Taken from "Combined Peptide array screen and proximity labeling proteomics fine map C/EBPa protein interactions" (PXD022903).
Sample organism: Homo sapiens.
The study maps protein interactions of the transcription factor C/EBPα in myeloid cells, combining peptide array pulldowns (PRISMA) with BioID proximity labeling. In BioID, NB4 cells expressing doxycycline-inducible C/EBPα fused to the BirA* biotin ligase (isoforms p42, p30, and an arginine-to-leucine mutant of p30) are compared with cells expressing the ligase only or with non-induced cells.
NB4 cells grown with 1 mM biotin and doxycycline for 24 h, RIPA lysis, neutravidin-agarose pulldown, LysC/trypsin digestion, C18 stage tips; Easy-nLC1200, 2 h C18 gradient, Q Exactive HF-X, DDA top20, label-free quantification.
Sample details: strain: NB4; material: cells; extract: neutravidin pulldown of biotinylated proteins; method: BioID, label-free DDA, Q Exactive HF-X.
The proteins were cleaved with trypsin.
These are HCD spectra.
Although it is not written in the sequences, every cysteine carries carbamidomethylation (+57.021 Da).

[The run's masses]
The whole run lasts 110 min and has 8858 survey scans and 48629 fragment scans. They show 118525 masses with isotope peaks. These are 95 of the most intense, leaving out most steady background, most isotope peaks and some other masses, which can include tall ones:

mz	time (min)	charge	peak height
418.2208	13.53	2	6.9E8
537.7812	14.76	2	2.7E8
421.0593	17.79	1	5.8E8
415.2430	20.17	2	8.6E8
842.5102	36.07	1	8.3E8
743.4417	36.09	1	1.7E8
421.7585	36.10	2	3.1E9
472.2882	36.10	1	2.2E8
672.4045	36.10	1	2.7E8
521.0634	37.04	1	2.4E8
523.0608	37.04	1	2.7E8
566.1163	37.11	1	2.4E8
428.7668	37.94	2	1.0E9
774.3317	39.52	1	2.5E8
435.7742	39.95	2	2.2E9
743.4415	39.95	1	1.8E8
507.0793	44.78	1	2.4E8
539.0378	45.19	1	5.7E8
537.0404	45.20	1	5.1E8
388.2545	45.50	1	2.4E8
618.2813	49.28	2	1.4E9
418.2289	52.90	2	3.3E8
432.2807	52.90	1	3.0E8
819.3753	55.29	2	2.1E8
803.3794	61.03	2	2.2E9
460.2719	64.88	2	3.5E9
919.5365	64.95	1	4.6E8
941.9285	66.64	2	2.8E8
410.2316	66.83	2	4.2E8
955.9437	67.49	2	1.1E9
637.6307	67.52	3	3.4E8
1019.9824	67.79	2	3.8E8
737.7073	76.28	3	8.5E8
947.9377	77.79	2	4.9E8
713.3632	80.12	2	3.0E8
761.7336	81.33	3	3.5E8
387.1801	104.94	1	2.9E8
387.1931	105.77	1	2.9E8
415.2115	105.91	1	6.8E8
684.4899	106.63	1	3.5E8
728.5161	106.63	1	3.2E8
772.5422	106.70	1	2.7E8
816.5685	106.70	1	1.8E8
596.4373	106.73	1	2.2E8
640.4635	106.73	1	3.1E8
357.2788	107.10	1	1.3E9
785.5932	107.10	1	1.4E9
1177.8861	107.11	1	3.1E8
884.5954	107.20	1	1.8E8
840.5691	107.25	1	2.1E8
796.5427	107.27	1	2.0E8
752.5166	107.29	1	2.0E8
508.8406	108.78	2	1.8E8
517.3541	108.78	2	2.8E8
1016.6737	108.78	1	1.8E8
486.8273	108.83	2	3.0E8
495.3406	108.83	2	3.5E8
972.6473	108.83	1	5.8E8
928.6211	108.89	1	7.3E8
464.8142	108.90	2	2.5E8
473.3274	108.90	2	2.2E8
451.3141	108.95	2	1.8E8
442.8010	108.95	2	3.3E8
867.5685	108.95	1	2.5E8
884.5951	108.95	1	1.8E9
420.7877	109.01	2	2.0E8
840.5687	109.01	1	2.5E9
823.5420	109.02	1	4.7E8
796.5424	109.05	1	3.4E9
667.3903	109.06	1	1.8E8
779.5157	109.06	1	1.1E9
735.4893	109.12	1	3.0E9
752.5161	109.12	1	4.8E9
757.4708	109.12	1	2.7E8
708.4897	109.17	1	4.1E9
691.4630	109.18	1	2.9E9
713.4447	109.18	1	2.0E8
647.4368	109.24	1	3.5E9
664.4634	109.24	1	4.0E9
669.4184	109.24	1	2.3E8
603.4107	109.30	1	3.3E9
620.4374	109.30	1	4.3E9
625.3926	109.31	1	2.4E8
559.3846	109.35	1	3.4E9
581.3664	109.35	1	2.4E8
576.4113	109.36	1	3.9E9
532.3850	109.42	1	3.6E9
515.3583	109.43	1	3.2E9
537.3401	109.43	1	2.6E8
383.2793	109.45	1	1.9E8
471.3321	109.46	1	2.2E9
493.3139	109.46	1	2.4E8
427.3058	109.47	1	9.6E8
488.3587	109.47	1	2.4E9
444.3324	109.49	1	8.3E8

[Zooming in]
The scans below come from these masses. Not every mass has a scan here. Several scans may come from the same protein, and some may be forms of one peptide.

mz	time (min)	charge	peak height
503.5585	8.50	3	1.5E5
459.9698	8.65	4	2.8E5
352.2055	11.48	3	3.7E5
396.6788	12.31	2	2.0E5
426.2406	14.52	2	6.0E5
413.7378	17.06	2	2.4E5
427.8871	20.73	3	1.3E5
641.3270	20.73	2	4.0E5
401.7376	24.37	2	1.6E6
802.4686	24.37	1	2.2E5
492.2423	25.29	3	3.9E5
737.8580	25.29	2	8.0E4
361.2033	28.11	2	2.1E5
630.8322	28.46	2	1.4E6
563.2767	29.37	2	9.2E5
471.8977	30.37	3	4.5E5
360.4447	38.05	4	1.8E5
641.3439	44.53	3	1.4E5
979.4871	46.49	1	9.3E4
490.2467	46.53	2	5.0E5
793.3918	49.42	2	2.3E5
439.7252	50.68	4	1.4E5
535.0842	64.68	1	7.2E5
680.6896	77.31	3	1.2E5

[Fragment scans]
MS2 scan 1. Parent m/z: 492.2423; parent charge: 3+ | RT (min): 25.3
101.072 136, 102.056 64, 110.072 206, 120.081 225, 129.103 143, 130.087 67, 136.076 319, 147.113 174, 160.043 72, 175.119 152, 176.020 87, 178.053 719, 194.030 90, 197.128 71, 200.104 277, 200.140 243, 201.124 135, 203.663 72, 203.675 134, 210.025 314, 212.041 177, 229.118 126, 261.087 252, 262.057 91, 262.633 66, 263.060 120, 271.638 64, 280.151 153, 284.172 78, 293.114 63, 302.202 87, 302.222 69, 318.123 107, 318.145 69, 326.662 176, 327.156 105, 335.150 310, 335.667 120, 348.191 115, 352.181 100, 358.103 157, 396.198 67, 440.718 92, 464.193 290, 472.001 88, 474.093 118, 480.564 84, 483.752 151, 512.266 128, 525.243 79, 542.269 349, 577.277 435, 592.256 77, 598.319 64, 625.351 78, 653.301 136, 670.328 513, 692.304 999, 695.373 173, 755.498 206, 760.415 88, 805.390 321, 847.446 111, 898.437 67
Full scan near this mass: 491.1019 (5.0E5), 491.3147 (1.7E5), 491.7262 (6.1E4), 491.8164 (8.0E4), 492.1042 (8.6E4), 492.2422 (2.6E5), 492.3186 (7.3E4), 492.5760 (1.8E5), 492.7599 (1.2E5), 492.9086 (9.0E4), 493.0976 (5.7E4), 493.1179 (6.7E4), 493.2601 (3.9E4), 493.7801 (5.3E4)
Peaks accounted for: a(1) = 101.072, E immonium = 102.056, y(1) = 175.119, int. ID-CO = 201.124, int. ID = 229.118, b(4)-H2O++ = 262.633, b(4)++ = 271.638, y(2)-NH3 = 318.123, b(5)-H2O++ = 326.662, b(5)-NH3++ = 327.156, y(2) = 335.150, b(5)++ = 335.667, b(3)-NH3 = 396.198, b(7)-H2O++ = 440.718, y(3) = 464.193, b(4)-NH3 = 525.243, b(4) = 542.269, y(4) = 577.277, b(5)-NH3 = 653.301, b(5) = 670.328, y(5) = 692.304, y(6) = 805.390, b(7) = 898.437
Peptide candidates:
- QRQEQIDLECR [high, 99%]

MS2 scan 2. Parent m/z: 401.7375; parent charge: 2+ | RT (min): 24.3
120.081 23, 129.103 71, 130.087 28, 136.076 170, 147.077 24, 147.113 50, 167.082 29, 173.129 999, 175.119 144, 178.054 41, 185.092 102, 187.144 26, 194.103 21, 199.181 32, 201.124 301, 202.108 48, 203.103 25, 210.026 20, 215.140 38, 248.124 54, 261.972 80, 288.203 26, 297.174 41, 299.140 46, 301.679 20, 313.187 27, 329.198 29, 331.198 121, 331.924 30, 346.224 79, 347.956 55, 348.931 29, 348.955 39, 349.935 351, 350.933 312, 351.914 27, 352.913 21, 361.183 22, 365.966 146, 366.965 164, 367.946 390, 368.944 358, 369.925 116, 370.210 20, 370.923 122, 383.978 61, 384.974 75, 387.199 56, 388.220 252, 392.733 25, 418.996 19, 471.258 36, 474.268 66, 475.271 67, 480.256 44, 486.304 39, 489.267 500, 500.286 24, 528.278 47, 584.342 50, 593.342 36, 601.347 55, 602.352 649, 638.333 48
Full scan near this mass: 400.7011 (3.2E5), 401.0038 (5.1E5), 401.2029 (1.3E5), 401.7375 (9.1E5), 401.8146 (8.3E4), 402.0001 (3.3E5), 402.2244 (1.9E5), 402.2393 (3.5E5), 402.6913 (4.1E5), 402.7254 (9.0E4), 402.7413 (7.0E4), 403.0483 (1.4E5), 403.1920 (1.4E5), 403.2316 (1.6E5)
Peaks accounted for: y(1)-H2O = 129.103, y(1)-NH3 = 130.087, y(1) = 147.113, int. PS-H2O = 167.082, a(2) = 173.129, int. PS = 185.092, int. IT-CO = 187.144, b(2) = 201.124, int. IT = 215.140, y(6)++ = 301.679, y(3)-H2O = 313.187, y(3) = 331.198, y(4)-H2O = 370.210, y(4) = 388.220, prec-H2O++ = 392.733, y(5)-H2O = 471.258, y(5) = 489.267, y(6)-H2O = 584.342, y(6) = 602.352
Peptide candidates:
- SLITGPSK [high, 99%]

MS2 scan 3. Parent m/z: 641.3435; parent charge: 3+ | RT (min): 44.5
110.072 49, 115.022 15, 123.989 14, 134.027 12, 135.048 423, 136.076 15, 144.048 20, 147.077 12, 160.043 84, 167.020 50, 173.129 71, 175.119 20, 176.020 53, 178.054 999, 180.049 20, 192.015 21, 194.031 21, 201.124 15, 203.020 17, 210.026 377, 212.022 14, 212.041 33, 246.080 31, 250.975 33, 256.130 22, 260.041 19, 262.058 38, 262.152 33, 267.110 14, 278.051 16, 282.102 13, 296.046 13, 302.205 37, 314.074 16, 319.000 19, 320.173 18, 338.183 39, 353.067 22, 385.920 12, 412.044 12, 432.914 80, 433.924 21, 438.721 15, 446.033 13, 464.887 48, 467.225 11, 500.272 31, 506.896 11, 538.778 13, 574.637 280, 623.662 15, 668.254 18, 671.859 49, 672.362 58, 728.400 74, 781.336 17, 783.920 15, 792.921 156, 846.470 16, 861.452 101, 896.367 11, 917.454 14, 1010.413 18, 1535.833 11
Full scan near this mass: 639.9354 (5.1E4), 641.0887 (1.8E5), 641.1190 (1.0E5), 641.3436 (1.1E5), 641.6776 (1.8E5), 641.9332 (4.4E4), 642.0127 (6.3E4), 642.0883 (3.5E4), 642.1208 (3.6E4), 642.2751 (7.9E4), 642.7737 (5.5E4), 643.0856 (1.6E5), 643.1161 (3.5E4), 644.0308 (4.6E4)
Peaks accounted for: H immonium = 110.072, a(2) = 173.129, y(1) = 175.119, b(2) = 201.124, y(2) = 262.152, b(3)-H2O = 320.173, b(3) = 338.183, b(4) = 467.225, b(9)++ = 538.778, y(14)+++ = 574.637, y(11)++ = 671.859, y(11)++ 13C = 672.362, y(12)++ = 728.400, y(13)-H2O++ = 783.920, y(13)++ = 792.921, y(7) = 846.470, y(14)++ = 861.452
Peptide candidates:
- SIHEIPRQDILTQESR [fairly high, 90%]

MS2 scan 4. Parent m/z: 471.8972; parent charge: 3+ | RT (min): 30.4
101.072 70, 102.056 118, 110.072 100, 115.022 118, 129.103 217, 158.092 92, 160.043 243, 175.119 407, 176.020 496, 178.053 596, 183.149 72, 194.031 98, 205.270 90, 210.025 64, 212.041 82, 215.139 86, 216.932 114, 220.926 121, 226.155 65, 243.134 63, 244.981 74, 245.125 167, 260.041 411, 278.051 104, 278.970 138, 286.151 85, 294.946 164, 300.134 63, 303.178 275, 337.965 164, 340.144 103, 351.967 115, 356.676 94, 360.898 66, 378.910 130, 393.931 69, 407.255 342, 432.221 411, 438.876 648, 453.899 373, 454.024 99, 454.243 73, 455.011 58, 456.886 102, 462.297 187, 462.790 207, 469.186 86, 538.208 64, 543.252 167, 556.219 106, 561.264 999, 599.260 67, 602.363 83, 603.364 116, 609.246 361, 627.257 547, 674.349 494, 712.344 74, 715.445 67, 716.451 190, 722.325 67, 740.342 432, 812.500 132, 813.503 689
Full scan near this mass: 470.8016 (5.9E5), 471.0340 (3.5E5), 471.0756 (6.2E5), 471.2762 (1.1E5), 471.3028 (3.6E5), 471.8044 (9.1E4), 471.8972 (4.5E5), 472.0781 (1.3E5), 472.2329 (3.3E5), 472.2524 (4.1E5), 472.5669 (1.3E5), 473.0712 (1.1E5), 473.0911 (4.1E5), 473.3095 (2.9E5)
Peaks accounted for: Q immonium = 101.072, E immonium = 102.056, H immonium = 110.072, y(1)-NH3 = 158.092, y(1) = 175.119, y(2)-NH3 = 286.151, y(2) = 303.178, b(3) = 340.144, y(3) = 432.221, b(4) = 469.186, b(5)-H2O = 538.208, y(4)-H2O = 543.252, b(5) = 556.219, y(4) = 561.264, a(6) = 599.260, b(6)-H2O = 609.246, b(6) = 627.257, y(5) = 674.349, a(7) = 712.344, b(7)-H2O = 722.325, b(7) = 740.342
Peptide candidates:
- AMHESALLEEQR [high, 99%]

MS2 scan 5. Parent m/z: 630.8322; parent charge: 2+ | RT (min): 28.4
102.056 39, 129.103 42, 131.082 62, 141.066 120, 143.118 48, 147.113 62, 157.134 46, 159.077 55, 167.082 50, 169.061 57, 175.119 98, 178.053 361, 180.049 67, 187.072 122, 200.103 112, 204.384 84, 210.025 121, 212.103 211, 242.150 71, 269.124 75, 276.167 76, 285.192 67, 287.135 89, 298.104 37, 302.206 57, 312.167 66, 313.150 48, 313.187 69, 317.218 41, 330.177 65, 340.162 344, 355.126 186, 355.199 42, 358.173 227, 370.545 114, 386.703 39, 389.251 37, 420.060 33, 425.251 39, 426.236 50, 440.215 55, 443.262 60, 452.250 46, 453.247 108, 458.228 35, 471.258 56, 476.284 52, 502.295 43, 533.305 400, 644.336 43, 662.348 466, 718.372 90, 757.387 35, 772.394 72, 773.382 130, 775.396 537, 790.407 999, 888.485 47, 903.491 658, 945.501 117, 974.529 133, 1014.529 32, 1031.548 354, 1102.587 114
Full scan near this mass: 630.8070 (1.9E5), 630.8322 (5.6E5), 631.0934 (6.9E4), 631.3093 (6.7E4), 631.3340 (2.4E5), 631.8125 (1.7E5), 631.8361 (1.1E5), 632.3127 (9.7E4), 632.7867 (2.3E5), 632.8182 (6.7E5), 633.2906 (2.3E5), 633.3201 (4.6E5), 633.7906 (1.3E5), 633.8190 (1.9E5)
Peaks accounted for: E immonium = 102.056, a(2) = 131.082, b(2)-H2O = 141.066, b(2) = 159.077, int. EG-H2O = 169.061, y(1) = 175.119, int. EG = 187.072, int. AGA = 200.103, b(3)-H2O = 212.103, int. IQ = 242.150, b(4)-H2O = 269.124, y(2) = 276.167, b(4) = 287.135, int. AIQ = 313.187, a(5) = 330.177, b(5)-H2O = 340.162, b(5) = 358.173, y(7)-H2O++ = 386.703, y(3) = 389.251, a(6) = 443.262, y(8)++ = 452.250, b(6)-H2O = 453.247, b(6) = 471.258, y(4) = 476.284, y(5) = 533.305, y(6)-H2O = 644.336, y(6) = 662.348, y(7)-H2O = 772.394, y(7)-NH3 = 773.382, y(7) = 790.407, y(8) = 903.491, y(9) = 974.529, y(10)-NH3 = 1014.529, y(10) = 1031.548, y(11) = 1102.587
Peptide candidates:
- GTAGAIQEGSITR [high, 99%]

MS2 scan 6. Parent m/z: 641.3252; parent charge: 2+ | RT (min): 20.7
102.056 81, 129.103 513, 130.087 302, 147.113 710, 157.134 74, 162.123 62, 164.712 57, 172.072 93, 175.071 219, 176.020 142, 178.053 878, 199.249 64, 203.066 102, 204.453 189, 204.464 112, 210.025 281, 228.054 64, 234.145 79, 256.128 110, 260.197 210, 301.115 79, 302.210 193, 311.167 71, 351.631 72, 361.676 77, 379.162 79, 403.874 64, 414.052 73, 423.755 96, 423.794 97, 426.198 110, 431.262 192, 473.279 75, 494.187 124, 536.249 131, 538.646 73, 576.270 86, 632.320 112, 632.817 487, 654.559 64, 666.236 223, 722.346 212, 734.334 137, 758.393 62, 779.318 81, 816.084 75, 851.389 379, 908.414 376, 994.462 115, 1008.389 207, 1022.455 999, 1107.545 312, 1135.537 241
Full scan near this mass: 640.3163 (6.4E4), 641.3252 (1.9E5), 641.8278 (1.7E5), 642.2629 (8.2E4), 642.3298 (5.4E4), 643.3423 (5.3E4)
Peaks accounted for: E immonium = 102.056, y(1)-H2O = 129.103, y(1)-NH3 = 130.087, y(1) = 147.113, int. GN = 172.072, y(2) = 260.197, int. EGN = 301.115, b(6)++ = 361.676, b(7)++ = 426.198, y(4) = 431.262, b(4) = 536.249, prec-H2O++ = 632.320, prec-NH3++ = 632.817, b(6) = 722.346, b(7) = 851.389, b(8) = 908.414, a(9) = 994.462, b(9) = 1022.455, a(10) = 1107.545, b(10) = 1135.537
Peptide candidates:
- RSYESVEGNIK [high, 99%]

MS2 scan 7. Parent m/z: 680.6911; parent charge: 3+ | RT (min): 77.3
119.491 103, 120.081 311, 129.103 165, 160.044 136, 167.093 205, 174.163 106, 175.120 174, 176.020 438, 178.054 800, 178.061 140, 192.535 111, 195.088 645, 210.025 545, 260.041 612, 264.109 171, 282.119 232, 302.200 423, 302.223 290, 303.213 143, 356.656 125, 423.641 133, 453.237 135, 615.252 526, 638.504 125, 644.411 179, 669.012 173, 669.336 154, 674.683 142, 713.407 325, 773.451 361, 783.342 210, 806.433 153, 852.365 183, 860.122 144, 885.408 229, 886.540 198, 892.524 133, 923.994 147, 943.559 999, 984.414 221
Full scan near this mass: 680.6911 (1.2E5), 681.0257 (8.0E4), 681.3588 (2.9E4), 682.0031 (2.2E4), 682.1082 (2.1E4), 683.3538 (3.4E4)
Peaks accounted for: F immonium = 120.081, y(1)-H2O = 129.103, a(2) = 167.093, b(2) = 195.088, b(3)-H2O = 264.109, b(3) = 282.119, y(2) = 303.213, b(7)++ = 356.656, b(6) = 615.252, y(5) = 644.411, prec-H2O+++ = 674.683, y(13)++ = 713.407, y(6) = 773.451, b(8) = 783.342, y(15)++ = 806.433, b(9)-H2O = 852.365, y(7) = 886.540, y(8) = 943.559, b(10) = 984.414
Peptide candidates:
- GHSFADPASNLGLEDIIRK [high, 99%]

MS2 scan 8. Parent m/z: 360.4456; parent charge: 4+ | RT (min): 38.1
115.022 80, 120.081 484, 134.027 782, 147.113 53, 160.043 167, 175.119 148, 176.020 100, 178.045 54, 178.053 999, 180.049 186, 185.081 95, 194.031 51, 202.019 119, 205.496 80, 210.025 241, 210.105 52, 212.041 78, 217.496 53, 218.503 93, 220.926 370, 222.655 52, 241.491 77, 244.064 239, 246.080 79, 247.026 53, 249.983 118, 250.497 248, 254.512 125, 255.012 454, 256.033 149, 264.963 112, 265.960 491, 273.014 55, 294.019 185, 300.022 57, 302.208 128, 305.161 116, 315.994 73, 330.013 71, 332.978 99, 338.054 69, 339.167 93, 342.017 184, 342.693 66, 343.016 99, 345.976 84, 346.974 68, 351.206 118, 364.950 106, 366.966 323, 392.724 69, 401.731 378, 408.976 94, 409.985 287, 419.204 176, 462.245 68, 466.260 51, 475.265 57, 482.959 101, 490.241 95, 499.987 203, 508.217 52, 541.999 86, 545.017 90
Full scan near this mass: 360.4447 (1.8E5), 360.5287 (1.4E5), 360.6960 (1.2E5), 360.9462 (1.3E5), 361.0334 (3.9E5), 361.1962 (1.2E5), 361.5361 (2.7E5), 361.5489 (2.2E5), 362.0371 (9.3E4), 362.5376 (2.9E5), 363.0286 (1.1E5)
Peaks accounted for: F immonium = 120.081, y(1) = 175.119, b(3)++ = 210.105, y(3)++ = 222.655, y(5)-NH3++ = 342.693, y(5)++ = 351.206, y(6)-H2O++ = 392.724, y(6)++ = 401.731, b(3) = 419.204, a(4) = 462.245, y(7)-H2O++ = 466.260, y(7)++ = 475.265, b(4) = 490.241
Peptide candidates:
- FRDAFTQELRR [high, 99%]

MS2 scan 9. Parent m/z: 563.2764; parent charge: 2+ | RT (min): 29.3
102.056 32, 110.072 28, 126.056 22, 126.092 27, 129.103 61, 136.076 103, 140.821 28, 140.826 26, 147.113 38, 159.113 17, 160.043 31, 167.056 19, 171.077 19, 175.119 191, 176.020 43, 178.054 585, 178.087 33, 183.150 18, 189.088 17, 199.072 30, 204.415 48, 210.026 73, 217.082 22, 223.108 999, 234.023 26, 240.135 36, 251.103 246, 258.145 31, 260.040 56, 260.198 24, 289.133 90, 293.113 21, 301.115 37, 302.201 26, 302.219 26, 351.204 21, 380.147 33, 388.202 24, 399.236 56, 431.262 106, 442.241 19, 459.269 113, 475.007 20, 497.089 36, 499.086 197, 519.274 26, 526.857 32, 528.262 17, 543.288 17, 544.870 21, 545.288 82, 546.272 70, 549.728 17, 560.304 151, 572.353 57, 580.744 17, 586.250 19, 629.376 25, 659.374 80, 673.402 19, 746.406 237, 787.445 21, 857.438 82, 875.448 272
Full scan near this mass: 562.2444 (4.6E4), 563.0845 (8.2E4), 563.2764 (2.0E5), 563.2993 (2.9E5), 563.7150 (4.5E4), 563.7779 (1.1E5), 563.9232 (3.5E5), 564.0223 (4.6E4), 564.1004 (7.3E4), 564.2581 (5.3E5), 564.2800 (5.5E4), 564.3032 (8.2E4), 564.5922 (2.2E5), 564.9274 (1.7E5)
Against scan 6, this peptide measures about 156.10 Da lighter. Shared peaks include that scan's y(1), y(2) and y(4). Shifted by that mass: that scan's b(4) to 380.147 (b(3) here).
Peaks accounted for: E immonium = 102.056, y(1)-H2O = 129.103, Y immonium = 136.076, y(1) = 147.113, int. ES-CO = 189.088, int. ES-H2O = 199.072, int. ES = 217.082, a(2) = 223.108, b(2) = 251.103, y(2) = 260.198, int. YE = 293.113, int. EGN = 301.115, b(3) = 380.147, y(4) = 431.262, y(5) = 560.304, y(6) = 659.374, y(7) = 746.406, y(8)-H2O = 857.438, y(8) = 875.448
Peptide candidates:
- SYESVEGNIK [high, 99%]

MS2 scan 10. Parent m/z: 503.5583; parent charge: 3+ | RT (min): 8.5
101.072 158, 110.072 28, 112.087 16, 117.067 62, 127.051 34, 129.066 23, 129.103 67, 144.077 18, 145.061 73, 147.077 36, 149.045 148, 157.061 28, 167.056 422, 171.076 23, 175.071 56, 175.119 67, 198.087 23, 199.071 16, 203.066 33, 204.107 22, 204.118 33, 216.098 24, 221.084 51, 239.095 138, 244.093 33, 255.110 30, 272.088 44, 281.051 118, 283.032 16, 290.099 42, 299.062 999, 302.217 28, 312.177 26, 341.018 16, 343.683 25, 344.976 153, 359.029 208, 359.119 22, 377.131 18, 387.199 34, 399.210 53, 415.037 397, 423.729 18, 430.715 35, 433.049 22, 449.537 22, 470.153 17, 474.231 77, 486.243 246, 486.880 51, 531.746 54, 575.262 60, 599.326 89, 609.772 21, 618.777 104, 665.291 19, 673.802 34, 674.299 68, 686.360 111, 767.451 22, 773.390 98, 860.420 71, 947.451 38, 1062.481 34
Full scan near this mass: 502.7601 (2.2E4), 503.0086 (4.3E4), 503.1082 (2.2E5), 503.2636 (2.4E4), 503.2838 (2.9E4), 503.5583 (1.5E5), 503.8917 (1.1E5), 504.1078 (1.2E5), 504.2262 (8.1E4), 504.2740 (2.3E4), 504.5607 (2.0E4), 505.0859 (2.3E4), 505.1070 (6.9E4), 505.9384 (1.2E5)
Peaks accounted for: Q immonium = 101.072, H immonium = 110.072, R-NH3 immonium = 112.087, a(2) = 117.067, b(2)-H2O = 127.051, b(2) = 145.061, y(1) = 175.119, b(3)-H2O = 255.110, int. SSD-H2O = 272.088, int. SSD = 290.099, y(2) = 312.177, y(6)++ = 343.683, int. SSDS = 377.131, y(7)++ = 387.199, y(3) = 399.210, y(8)++ = 430.715, y(9)++ = 474.231, y(4) = 486.243, y(10)++ = 531.746, y(11)++ = 575.262, y(5) = 599.326, y(12)-H2O++ = 609.772, y(12)++ = 618.777, y(13)-H2O++ = 673.802, y(13)-NH3++ = 674.299, y(6) = 686.360, y(7) = 773.390, y(8) = 860.420, y(9) = 947.451, y(10) = 1062.481
Peptide candidates:
- GSQSSDSSSSLSSHR [high, 99%]

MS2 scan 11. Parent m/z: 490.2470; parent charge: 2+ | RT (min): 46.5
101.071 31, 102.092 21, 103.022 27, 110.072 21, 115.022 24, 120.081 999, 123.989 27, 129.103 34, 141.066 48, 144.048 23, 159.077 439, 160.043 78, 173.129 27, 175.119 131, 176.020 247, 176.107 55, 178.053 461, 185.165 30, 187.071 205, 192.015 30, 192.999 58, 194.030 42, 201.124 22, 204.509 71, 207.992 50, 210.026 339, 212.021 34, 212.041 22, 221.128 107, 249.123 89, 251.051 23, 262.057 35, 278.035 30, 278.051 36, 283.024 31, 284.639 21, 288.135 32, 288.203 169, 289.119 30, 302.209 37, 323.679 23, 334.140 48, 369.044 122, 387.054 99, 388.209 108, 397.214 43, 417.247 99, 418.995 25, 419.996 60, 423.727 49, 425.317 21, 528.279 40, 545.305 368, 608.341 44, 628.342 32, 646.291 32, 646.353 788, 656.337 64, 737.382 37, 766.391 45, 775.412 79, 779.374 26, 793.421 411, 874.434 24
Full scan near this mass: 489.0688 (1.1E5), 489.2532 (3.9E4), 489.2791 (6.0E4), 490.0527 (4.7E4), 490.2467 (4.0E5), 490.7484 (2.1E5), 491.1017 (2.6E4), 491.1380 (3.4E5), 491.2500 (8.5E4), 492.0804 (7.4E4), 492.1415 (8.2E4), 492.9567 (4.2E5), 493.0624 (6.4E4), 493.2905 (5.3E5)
Peaks accounted for: Q immonium = 101.071, F immonium = 120.081, a(2) = 159.077, y(1) = 175.119, b(2) = 187.071, int. FT-CO = 221.128, int. FT = 249.123, y(2) = 288.203, y(5)++ = 323.679, b(3) = 334.140, y(6)-H2O++ = 388.209, y(6)++ = 397.214, y(3) = 417.247, y(7)-H2O++ = 423.727, y(4)-NH3 = 528.279, y(4) = 545.305, y(5)-H2O = 628.342, y(5) = 646.353, y(6)-H2O = 775.412, y(6) = 793.421
Peptide candidates:
- DAFTQELR [high, 99%]

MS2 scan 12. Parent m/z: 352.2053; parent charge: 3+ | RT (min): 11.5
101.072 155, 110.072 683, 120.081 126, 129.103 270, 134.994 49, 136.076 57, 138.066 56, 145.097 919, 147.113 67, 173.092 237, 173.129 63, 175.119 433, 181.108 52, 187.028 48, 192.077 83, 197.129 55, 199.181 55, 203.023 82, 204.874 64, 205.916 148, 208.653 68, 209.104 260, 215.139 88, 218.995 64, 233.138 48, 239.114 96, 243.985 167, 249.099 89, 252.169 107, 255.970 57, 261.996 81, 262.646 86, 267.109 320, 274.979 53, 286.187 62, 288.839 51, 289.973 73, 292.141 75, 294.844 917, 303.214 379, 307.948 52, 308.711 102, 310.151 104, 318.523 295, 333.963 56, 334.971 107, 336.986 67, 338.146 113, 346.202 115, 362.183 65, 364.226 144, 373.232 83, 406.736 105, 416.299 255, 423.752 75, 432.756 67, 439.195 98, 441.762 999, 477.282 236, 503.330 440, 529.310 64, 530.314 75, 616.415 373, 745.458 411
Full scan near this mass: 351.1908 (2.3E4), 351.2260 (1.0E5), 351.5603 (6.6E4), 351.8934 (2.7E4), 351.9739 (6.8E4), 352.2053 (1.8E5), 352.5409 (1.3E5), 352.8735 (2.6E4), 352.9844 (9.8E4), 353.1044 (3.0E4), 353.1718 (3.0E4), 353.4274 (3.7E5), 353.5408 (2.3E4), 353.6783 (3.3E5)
Peaks accounted for: H immonium = 110.072, a(2) = 145.097, b(2) = 173.092, y(1) = 175.119, int. AH-CO = 181.108, y(3)++ = 208.653, int. AH = 209.104, int. HE-CO = 239.114, int. HE-H2O = 249.099, y(4)++ = 252.169, int. HE = 267.109, y(2)-NH3 = 286.187, b(3)-H2O = 292.141, y(7)+++ = 294.844, y(2) = 303.214, y(5)++ = 308.711, b(3) = 310.151, y(8)+++ = 318.523, int. AHE = 338.146, prec-H2O+++ = 346.202, y(6)-H2O++ = 364.226, y(6)++ = 373.232, y(3) = 416.299, y(7)-H2O++ = 432.756, b(4) = 439.195, y(7)++ = 441.762, y(8)++ = 477.282, y(4) = 503.330, y(5) = 616.415, y(6) = 745.458
Peptide candidates:
- TAHEISLKR [high, 99%]

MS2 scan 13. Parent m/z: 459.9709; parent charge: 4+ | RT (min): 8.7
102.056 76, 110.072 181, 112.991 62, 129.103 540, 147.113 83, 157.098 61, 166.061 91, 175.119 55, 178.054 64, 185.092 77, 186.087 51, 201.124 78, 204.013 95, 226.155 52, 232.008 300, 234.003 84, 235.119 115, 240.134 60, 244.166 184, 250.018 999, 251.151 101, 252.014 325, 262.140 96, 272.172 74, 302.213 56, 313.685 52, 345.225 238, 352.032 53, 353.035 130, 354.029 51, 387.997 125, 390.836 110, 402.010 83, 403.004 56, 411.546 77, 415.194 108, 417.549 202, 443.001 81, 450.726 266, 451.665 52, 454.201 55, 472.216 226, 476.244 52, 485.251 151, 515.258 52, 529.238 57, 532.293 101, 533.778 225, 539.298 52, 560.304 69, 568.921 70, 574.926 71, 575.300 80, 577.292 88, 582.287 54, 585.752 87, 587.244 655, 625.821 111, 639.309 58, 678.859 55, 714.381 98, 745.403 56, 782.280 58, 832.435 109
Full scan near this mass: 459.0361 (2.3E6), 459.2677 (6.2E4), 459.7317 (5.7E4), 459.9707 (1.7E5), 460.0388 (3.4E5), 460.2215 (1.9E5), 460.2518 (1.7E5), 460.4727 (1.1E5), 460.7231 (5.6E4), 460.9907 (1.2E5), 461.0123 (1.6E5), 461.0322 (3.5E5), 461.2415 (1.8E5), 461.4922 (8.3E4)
Peaks accounted for: E immonium = 102.056, H immonium = 110.072, y(1)-H2O = 129.103, y(1) = 147.113, y(2)-H2O = 226.155, y(2) = 244.166, b(3) = 415.194, y(12)+++ = 417.549, b(4)-H2O = 454.201, b(4) = 472.216, y(9)-H2O++ = 476.244, y(9)++ = 485.251, y(4) = 532.293, y(10)++ = 533.778, y(11)++ = 577.292, b(5) = 587.244, y(12)++ = 625.821, y(7) = 745.403, y(8) = 832.435
Peptide candidates:
- REEGDPSPHSGGVCKPK [high, 99%]

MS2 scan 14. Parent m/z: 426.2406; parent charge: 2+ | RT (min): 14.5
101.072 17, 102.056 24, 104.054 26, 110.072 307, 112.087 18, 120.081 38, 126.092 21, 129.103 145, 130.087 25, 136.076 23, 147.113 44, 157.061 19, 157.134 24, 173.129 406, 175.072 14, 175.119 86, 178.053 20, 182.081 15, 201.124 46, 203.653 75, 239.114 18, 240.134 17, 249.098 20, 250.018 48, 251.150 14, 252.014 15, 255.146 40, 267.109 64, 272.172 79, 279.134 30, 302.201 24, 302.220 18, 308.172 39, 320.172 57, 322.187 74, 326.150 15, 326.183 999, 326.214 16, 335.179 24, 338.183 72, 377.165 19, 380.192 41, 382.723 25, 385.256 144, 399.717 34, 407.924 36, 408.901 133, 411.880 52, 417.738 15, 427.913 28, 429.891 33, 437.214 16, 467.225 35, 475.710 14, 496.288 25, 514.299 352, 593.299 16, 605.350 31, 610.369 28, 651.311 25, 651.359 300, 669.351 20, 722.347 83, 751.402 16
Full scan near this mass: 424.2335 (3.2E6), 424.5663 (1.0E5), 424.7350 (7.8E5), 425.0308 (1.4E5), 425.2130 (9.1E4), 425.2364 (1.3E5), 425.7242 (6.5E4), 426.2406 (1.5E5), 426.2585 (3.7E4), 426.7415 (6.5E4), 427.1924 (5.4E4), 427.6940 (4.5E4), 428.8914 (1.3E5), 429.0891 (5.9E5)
Relative to scan 3, this peptide measures about 1070.54 Da lighter. Recurring here: scan 3's b(2), b(3), b(4) and y(1). Moved by the same mass, divided by the ion's charge: that scan's y(14)++ to 326.183 (y(5)++ here).
Peaks accounted for: E immonium = 102.056, H immonium = 110.072, R-NH3 immonium = 112.087, a(2) = 173.129, y(1) = 175.119, b(2) = 201.124, int. HE-CO = 239.114, int. HE-H2O = 249.098, int. IH = 251.150, y(2)-NH3 = 255.146, int. HE = 267.109, y(2) = 272.172, b(3)-H2O = 320.172, y(5)++ = 326.183, b(3) = 338.183, int. IHE = 380.192, y(6)++ = 382.723, y(3) = 385.256, b(4) = 467.225, y(4)-H2O = 496.288, y(4) = 514.299, y(5) = 651.359
Peptide candidates:
- SIHEIPR [high, 99%]

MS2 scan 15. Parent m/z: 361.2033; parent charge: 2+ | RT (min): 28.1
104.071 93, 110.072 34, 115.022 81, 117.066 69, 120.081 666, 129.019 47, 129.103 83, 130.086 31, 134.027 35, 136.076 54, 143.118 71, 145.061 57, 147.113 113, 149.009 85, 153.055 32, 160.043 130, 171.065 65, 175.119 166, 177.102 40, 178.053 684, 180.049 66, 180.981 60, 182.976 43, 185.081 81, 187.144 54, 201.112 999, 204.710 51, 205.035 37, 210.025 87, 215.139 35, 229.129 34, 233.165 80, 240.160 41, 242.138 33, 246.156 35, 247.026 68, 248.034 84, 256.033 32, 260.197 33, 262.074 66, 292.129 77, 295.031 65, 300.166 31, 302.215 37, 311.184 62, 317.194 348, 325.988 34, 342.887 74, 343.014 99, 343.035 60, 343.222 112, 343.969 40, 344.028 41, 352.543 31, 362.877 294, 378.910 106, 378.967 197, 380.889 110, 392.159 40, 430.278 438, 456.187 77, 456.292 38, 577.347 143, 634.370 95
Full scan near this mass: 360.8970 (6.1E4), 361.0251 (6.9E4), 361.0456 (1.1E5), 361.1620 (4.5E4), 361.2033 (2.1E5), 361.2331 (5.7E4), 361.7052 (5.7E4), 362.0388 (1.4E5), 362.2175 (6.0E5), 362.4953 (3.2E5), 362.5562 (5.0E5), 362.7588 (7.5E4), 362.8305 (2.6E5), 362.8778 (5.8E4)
Peaks accounted for: a(2) = 117.066, F immonium = 120.081, b(2) = 145.061, y(1) = 175.119, y(2)-NH3 = 229.129, y(2) = 246.156, b(3) = 292.129, y(3)-NH3 = 300.166, y(3) = 317.194, y(4) = 430.278, y(5) = 577.347, y(6) = 634.370
Peptide candidates:
- SGFLAAR [high, 99%]

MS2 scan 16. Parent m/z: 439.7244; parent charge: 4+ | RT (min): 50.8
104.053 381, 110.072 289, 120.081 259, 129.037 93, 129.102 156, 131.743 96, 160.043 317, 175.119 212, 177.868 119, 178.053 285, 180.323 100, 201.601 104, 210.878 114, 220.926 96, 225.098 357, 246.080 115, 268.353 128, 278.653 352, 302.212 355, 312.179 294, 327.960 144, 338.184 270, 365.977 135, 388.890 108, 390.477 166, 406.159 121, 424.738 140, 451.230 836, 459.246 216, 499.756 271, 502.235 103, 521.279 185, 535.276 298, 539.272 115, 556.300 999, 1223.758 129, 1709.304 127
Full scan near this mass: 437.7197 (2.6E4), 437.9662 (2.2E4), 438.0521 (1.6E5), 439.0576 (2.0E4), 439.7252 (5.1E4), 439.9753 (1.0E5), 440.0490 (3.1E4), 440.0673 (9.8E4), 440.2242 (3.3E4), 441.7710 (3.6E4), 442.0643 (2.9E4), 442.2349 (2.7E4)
Peaks accounted for: M immonium = 104.053, H immonium = 110.072, F immonium = 120.081, y(1) = 175.119, b(2) = 225.098, y(4)++ = 278.653, y(2) = 312.179, b(3) = 338.184, b(8)++ = 451.230, y(3) = 459.246, b(9)++ = 499.756, b(10)++ = 535.276, y(4)-NH3 = 539.272, y(4) = 556.300
Peptide candidates:
- SHLPTHLDPAMPFHR [high, 99%]

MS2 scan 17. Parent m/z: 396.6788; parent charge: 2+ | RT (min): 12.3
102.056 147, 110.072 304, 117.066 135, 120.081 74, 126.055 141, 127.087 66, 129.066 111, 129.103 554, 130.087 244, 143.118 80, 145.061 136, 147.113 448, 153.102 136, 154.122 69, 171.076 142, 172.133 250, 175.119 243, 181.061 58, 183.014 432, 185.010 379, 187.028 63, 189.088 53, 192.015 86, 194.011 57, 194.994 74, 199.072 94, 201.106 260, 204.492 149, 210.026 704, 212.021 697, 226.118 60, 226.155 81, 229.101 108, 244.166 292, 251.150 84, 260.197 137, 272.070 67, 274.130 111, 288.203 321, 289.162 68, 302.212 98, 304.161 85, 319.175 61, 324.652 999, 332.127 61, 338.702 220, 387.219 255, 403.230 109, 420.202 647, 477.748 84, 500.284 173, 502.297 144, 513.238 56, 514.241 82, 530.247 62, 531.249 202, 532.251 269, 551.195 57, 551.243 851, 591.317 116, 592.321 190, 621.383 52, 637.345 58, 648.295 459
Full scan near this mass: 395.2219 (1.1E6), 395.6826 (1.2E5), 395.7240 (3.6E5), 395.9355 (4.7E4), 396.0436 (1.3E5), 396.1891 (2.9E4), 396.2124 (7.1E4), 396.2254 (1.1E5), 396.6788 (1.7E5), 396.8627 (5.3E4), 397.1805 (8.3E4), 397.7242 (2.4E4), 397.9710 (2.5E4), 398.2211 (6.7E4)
Peaks accounted for: a(2) = 117.066, b(2) = 145.061, y(1) = 175.119, y(2) = 289.162, y(5)++ = 324.652, y(3) = 420.202, y(4) = 551.243, y(5) = 648.295
Peptide candidates:
- GSPMMNR [fairly high, 95%]

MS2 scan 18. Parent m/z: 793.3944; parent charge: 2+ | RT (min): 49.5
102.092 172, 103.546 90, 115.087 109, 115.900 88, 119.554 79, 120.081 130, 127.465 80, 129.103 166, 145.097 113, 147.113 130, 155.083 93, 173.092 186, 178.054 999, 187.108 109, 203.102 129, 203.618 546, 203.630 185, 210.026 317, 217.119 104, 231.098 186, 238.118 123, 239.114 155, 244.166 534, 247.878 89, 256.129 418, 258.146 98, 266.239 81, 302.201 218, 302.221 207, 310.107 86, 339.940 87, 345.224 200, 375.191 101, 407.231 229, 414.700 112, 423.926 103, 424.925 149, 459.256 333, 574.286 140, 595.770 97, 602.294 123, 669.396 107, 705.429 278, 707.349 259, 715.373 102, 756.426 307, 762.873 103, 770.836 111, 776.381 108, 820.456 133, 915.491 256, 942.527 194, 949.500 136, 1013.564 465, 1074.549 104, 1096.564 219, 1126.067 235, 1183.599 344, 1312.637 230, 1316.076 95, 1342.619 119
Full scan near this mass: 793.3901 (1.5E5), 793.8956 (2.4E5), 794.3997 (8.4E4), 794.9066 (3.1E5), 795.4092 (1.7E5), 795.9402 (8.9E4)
Peaks accounted for: F immonium = 120.081, y(1)-H2O = 129.103, a(2) = 145.097, y(1) = 147.113, b(2)-H2O = 155.083, b(2) = 173.092, y(2) = 244.166, b(3)-H2O = 256.129, y(3) = 407.231, y(6) = 705.429, y(12)++ = 707.349, y(7) = 820.456, y(8) = 949.500, y(9) = 1096.564, y(10) = 1183.599, y(11) = 1312.637, b(12) = 1342.619
Peptide candidates:
- ATTESFEDGLKYPK [high, 99%]

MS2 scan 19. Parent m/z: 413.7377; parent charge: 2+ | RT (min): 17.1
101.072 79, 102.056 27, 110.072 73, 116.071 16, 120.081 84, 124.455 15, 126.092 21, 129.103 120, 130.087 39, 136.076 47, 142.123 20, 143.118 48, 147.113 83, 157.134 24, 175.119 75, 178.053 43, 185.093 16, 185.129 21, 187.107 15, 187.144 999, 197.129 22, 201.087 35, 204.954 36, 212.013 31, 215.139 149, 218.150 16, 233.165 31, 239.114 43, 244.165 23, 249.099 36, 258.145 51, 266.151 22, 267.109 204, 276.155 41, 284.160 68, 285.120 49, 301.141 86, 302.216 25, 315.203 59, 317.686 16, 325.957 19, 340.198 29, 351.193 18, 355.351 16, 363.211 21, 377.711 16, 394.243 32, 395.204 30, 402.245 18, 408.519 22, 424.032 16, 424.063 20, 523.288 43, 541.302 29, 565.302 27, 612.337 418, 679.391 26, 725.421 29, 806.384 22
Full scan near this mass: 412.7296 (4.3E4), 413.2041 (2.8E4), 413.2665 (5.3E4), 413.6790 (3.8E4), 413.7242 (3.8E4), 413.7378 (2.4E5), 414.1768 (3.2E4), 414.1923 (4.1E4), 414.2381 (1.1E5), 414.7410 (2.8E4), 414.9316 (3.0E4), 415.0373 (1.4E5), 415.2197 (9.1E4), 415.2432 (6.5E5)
Peaks accounted for: E immonium = 102.056, y(1)-H2O = 129.103, y(1)-NH3 = 130.087, y(1) = 147.113, int. LA-CO = 157.134, int. LA = 185.129, a(2) = 187.144, b(2)-H2O = 197.129, int. AE = 201.087, b(2) = 215.139, y(2) = 218.150, int. PPA = 266.151, y(3) = 315.203, y(7)++ = 363.211, y(4)-H2O = 394.243, y(5)-H2O = 523.288, y(5) = 541.302, y(6) = 612.337, y(7) = 725.421
Peptide candidates:
- TLAEPPAK [high, 99%]

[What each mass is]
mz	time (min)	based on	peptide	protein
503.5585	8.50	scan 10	GSQSSDSSSSLSSHR	NCOR1
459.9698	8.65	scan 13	REEGDPSPHSGGVCKPK	NCOR1
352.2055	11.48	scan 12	TAHEISLKR	NCOR1
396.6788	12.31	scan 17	GSPMMNR	NCOR1
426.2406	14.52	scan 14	SIHEIPR	NCOR1 (or a close relative)
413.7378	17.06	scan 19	TLAEPPAK	NOL6
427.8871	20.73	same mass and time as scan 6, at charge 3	RSYESVEGNIK	NCOR1
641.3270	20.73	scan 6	RSYESVEGNIK	NCOR1
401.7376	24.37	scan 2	SLITGPSK	NCOR1
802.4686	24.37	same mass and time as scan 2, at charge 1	SLITGPSK	NCOR1
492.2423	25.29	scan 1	QRQEQIDLECR	NCOR1
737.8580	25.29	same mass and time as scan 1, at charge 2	QRQEQIDLECR	NCOR1
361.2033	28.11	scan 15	SGFLAAR	NOL6
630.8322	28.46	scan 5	GTAGAIQEGSITR	NCOR1
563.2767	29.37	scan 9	SYESVEGNIK	NCOR1
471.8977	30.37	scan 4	AMHESALLEEQR	NCOR1
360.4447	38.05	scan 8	FRDAFTQELRR	NCBP2AS2
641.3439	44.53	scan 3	SIHEIPRQDILTQESR	NCOR1
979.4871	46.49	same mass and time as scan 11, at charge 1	DAFTQELR	NCBP2AS2
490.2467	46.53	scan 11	DAFTQELR	NCBP2AS2
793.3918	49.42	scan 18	ATTESFEDGLKYPK	NCOR1
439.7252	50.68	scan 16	SHLPTHLDPAMPFHR	NCOR1
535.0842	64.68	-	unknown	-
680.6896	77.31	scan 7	GHSFADPASNLGLEDIIRK	NCOR1

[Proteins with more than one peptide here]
- Scans 1, 2, 3, 4, 5, 6, 7, 9, 10, 12, 13, 14, 16, 17 and 18: 15 peptides of Nuclear receptor corepressor 1 (NCOR1, O75376). These scans cover residues 966-988, 1134-1146, 1237-1255, 1303-1316, 1350-1365, 1405-1412, 1495-1501, 1562-1576, 1951-1965, 2251-2269 and 2309-2325 of its 2440 residues. 1 of the peptides could also come from a close relative.
- Scans 8 and 11: 2 peptides of Protein NCBP2AS2 (NCBP2AS2, Q69YL0). These scans cover residues 69-79 of its 99 residues.
- Scans 15 and 19: 2 peptides of Nucleolar protein 6 (NOL6, Q9H6R4). These scans cover residues 40-47 and 935-941 of its 1146 residues.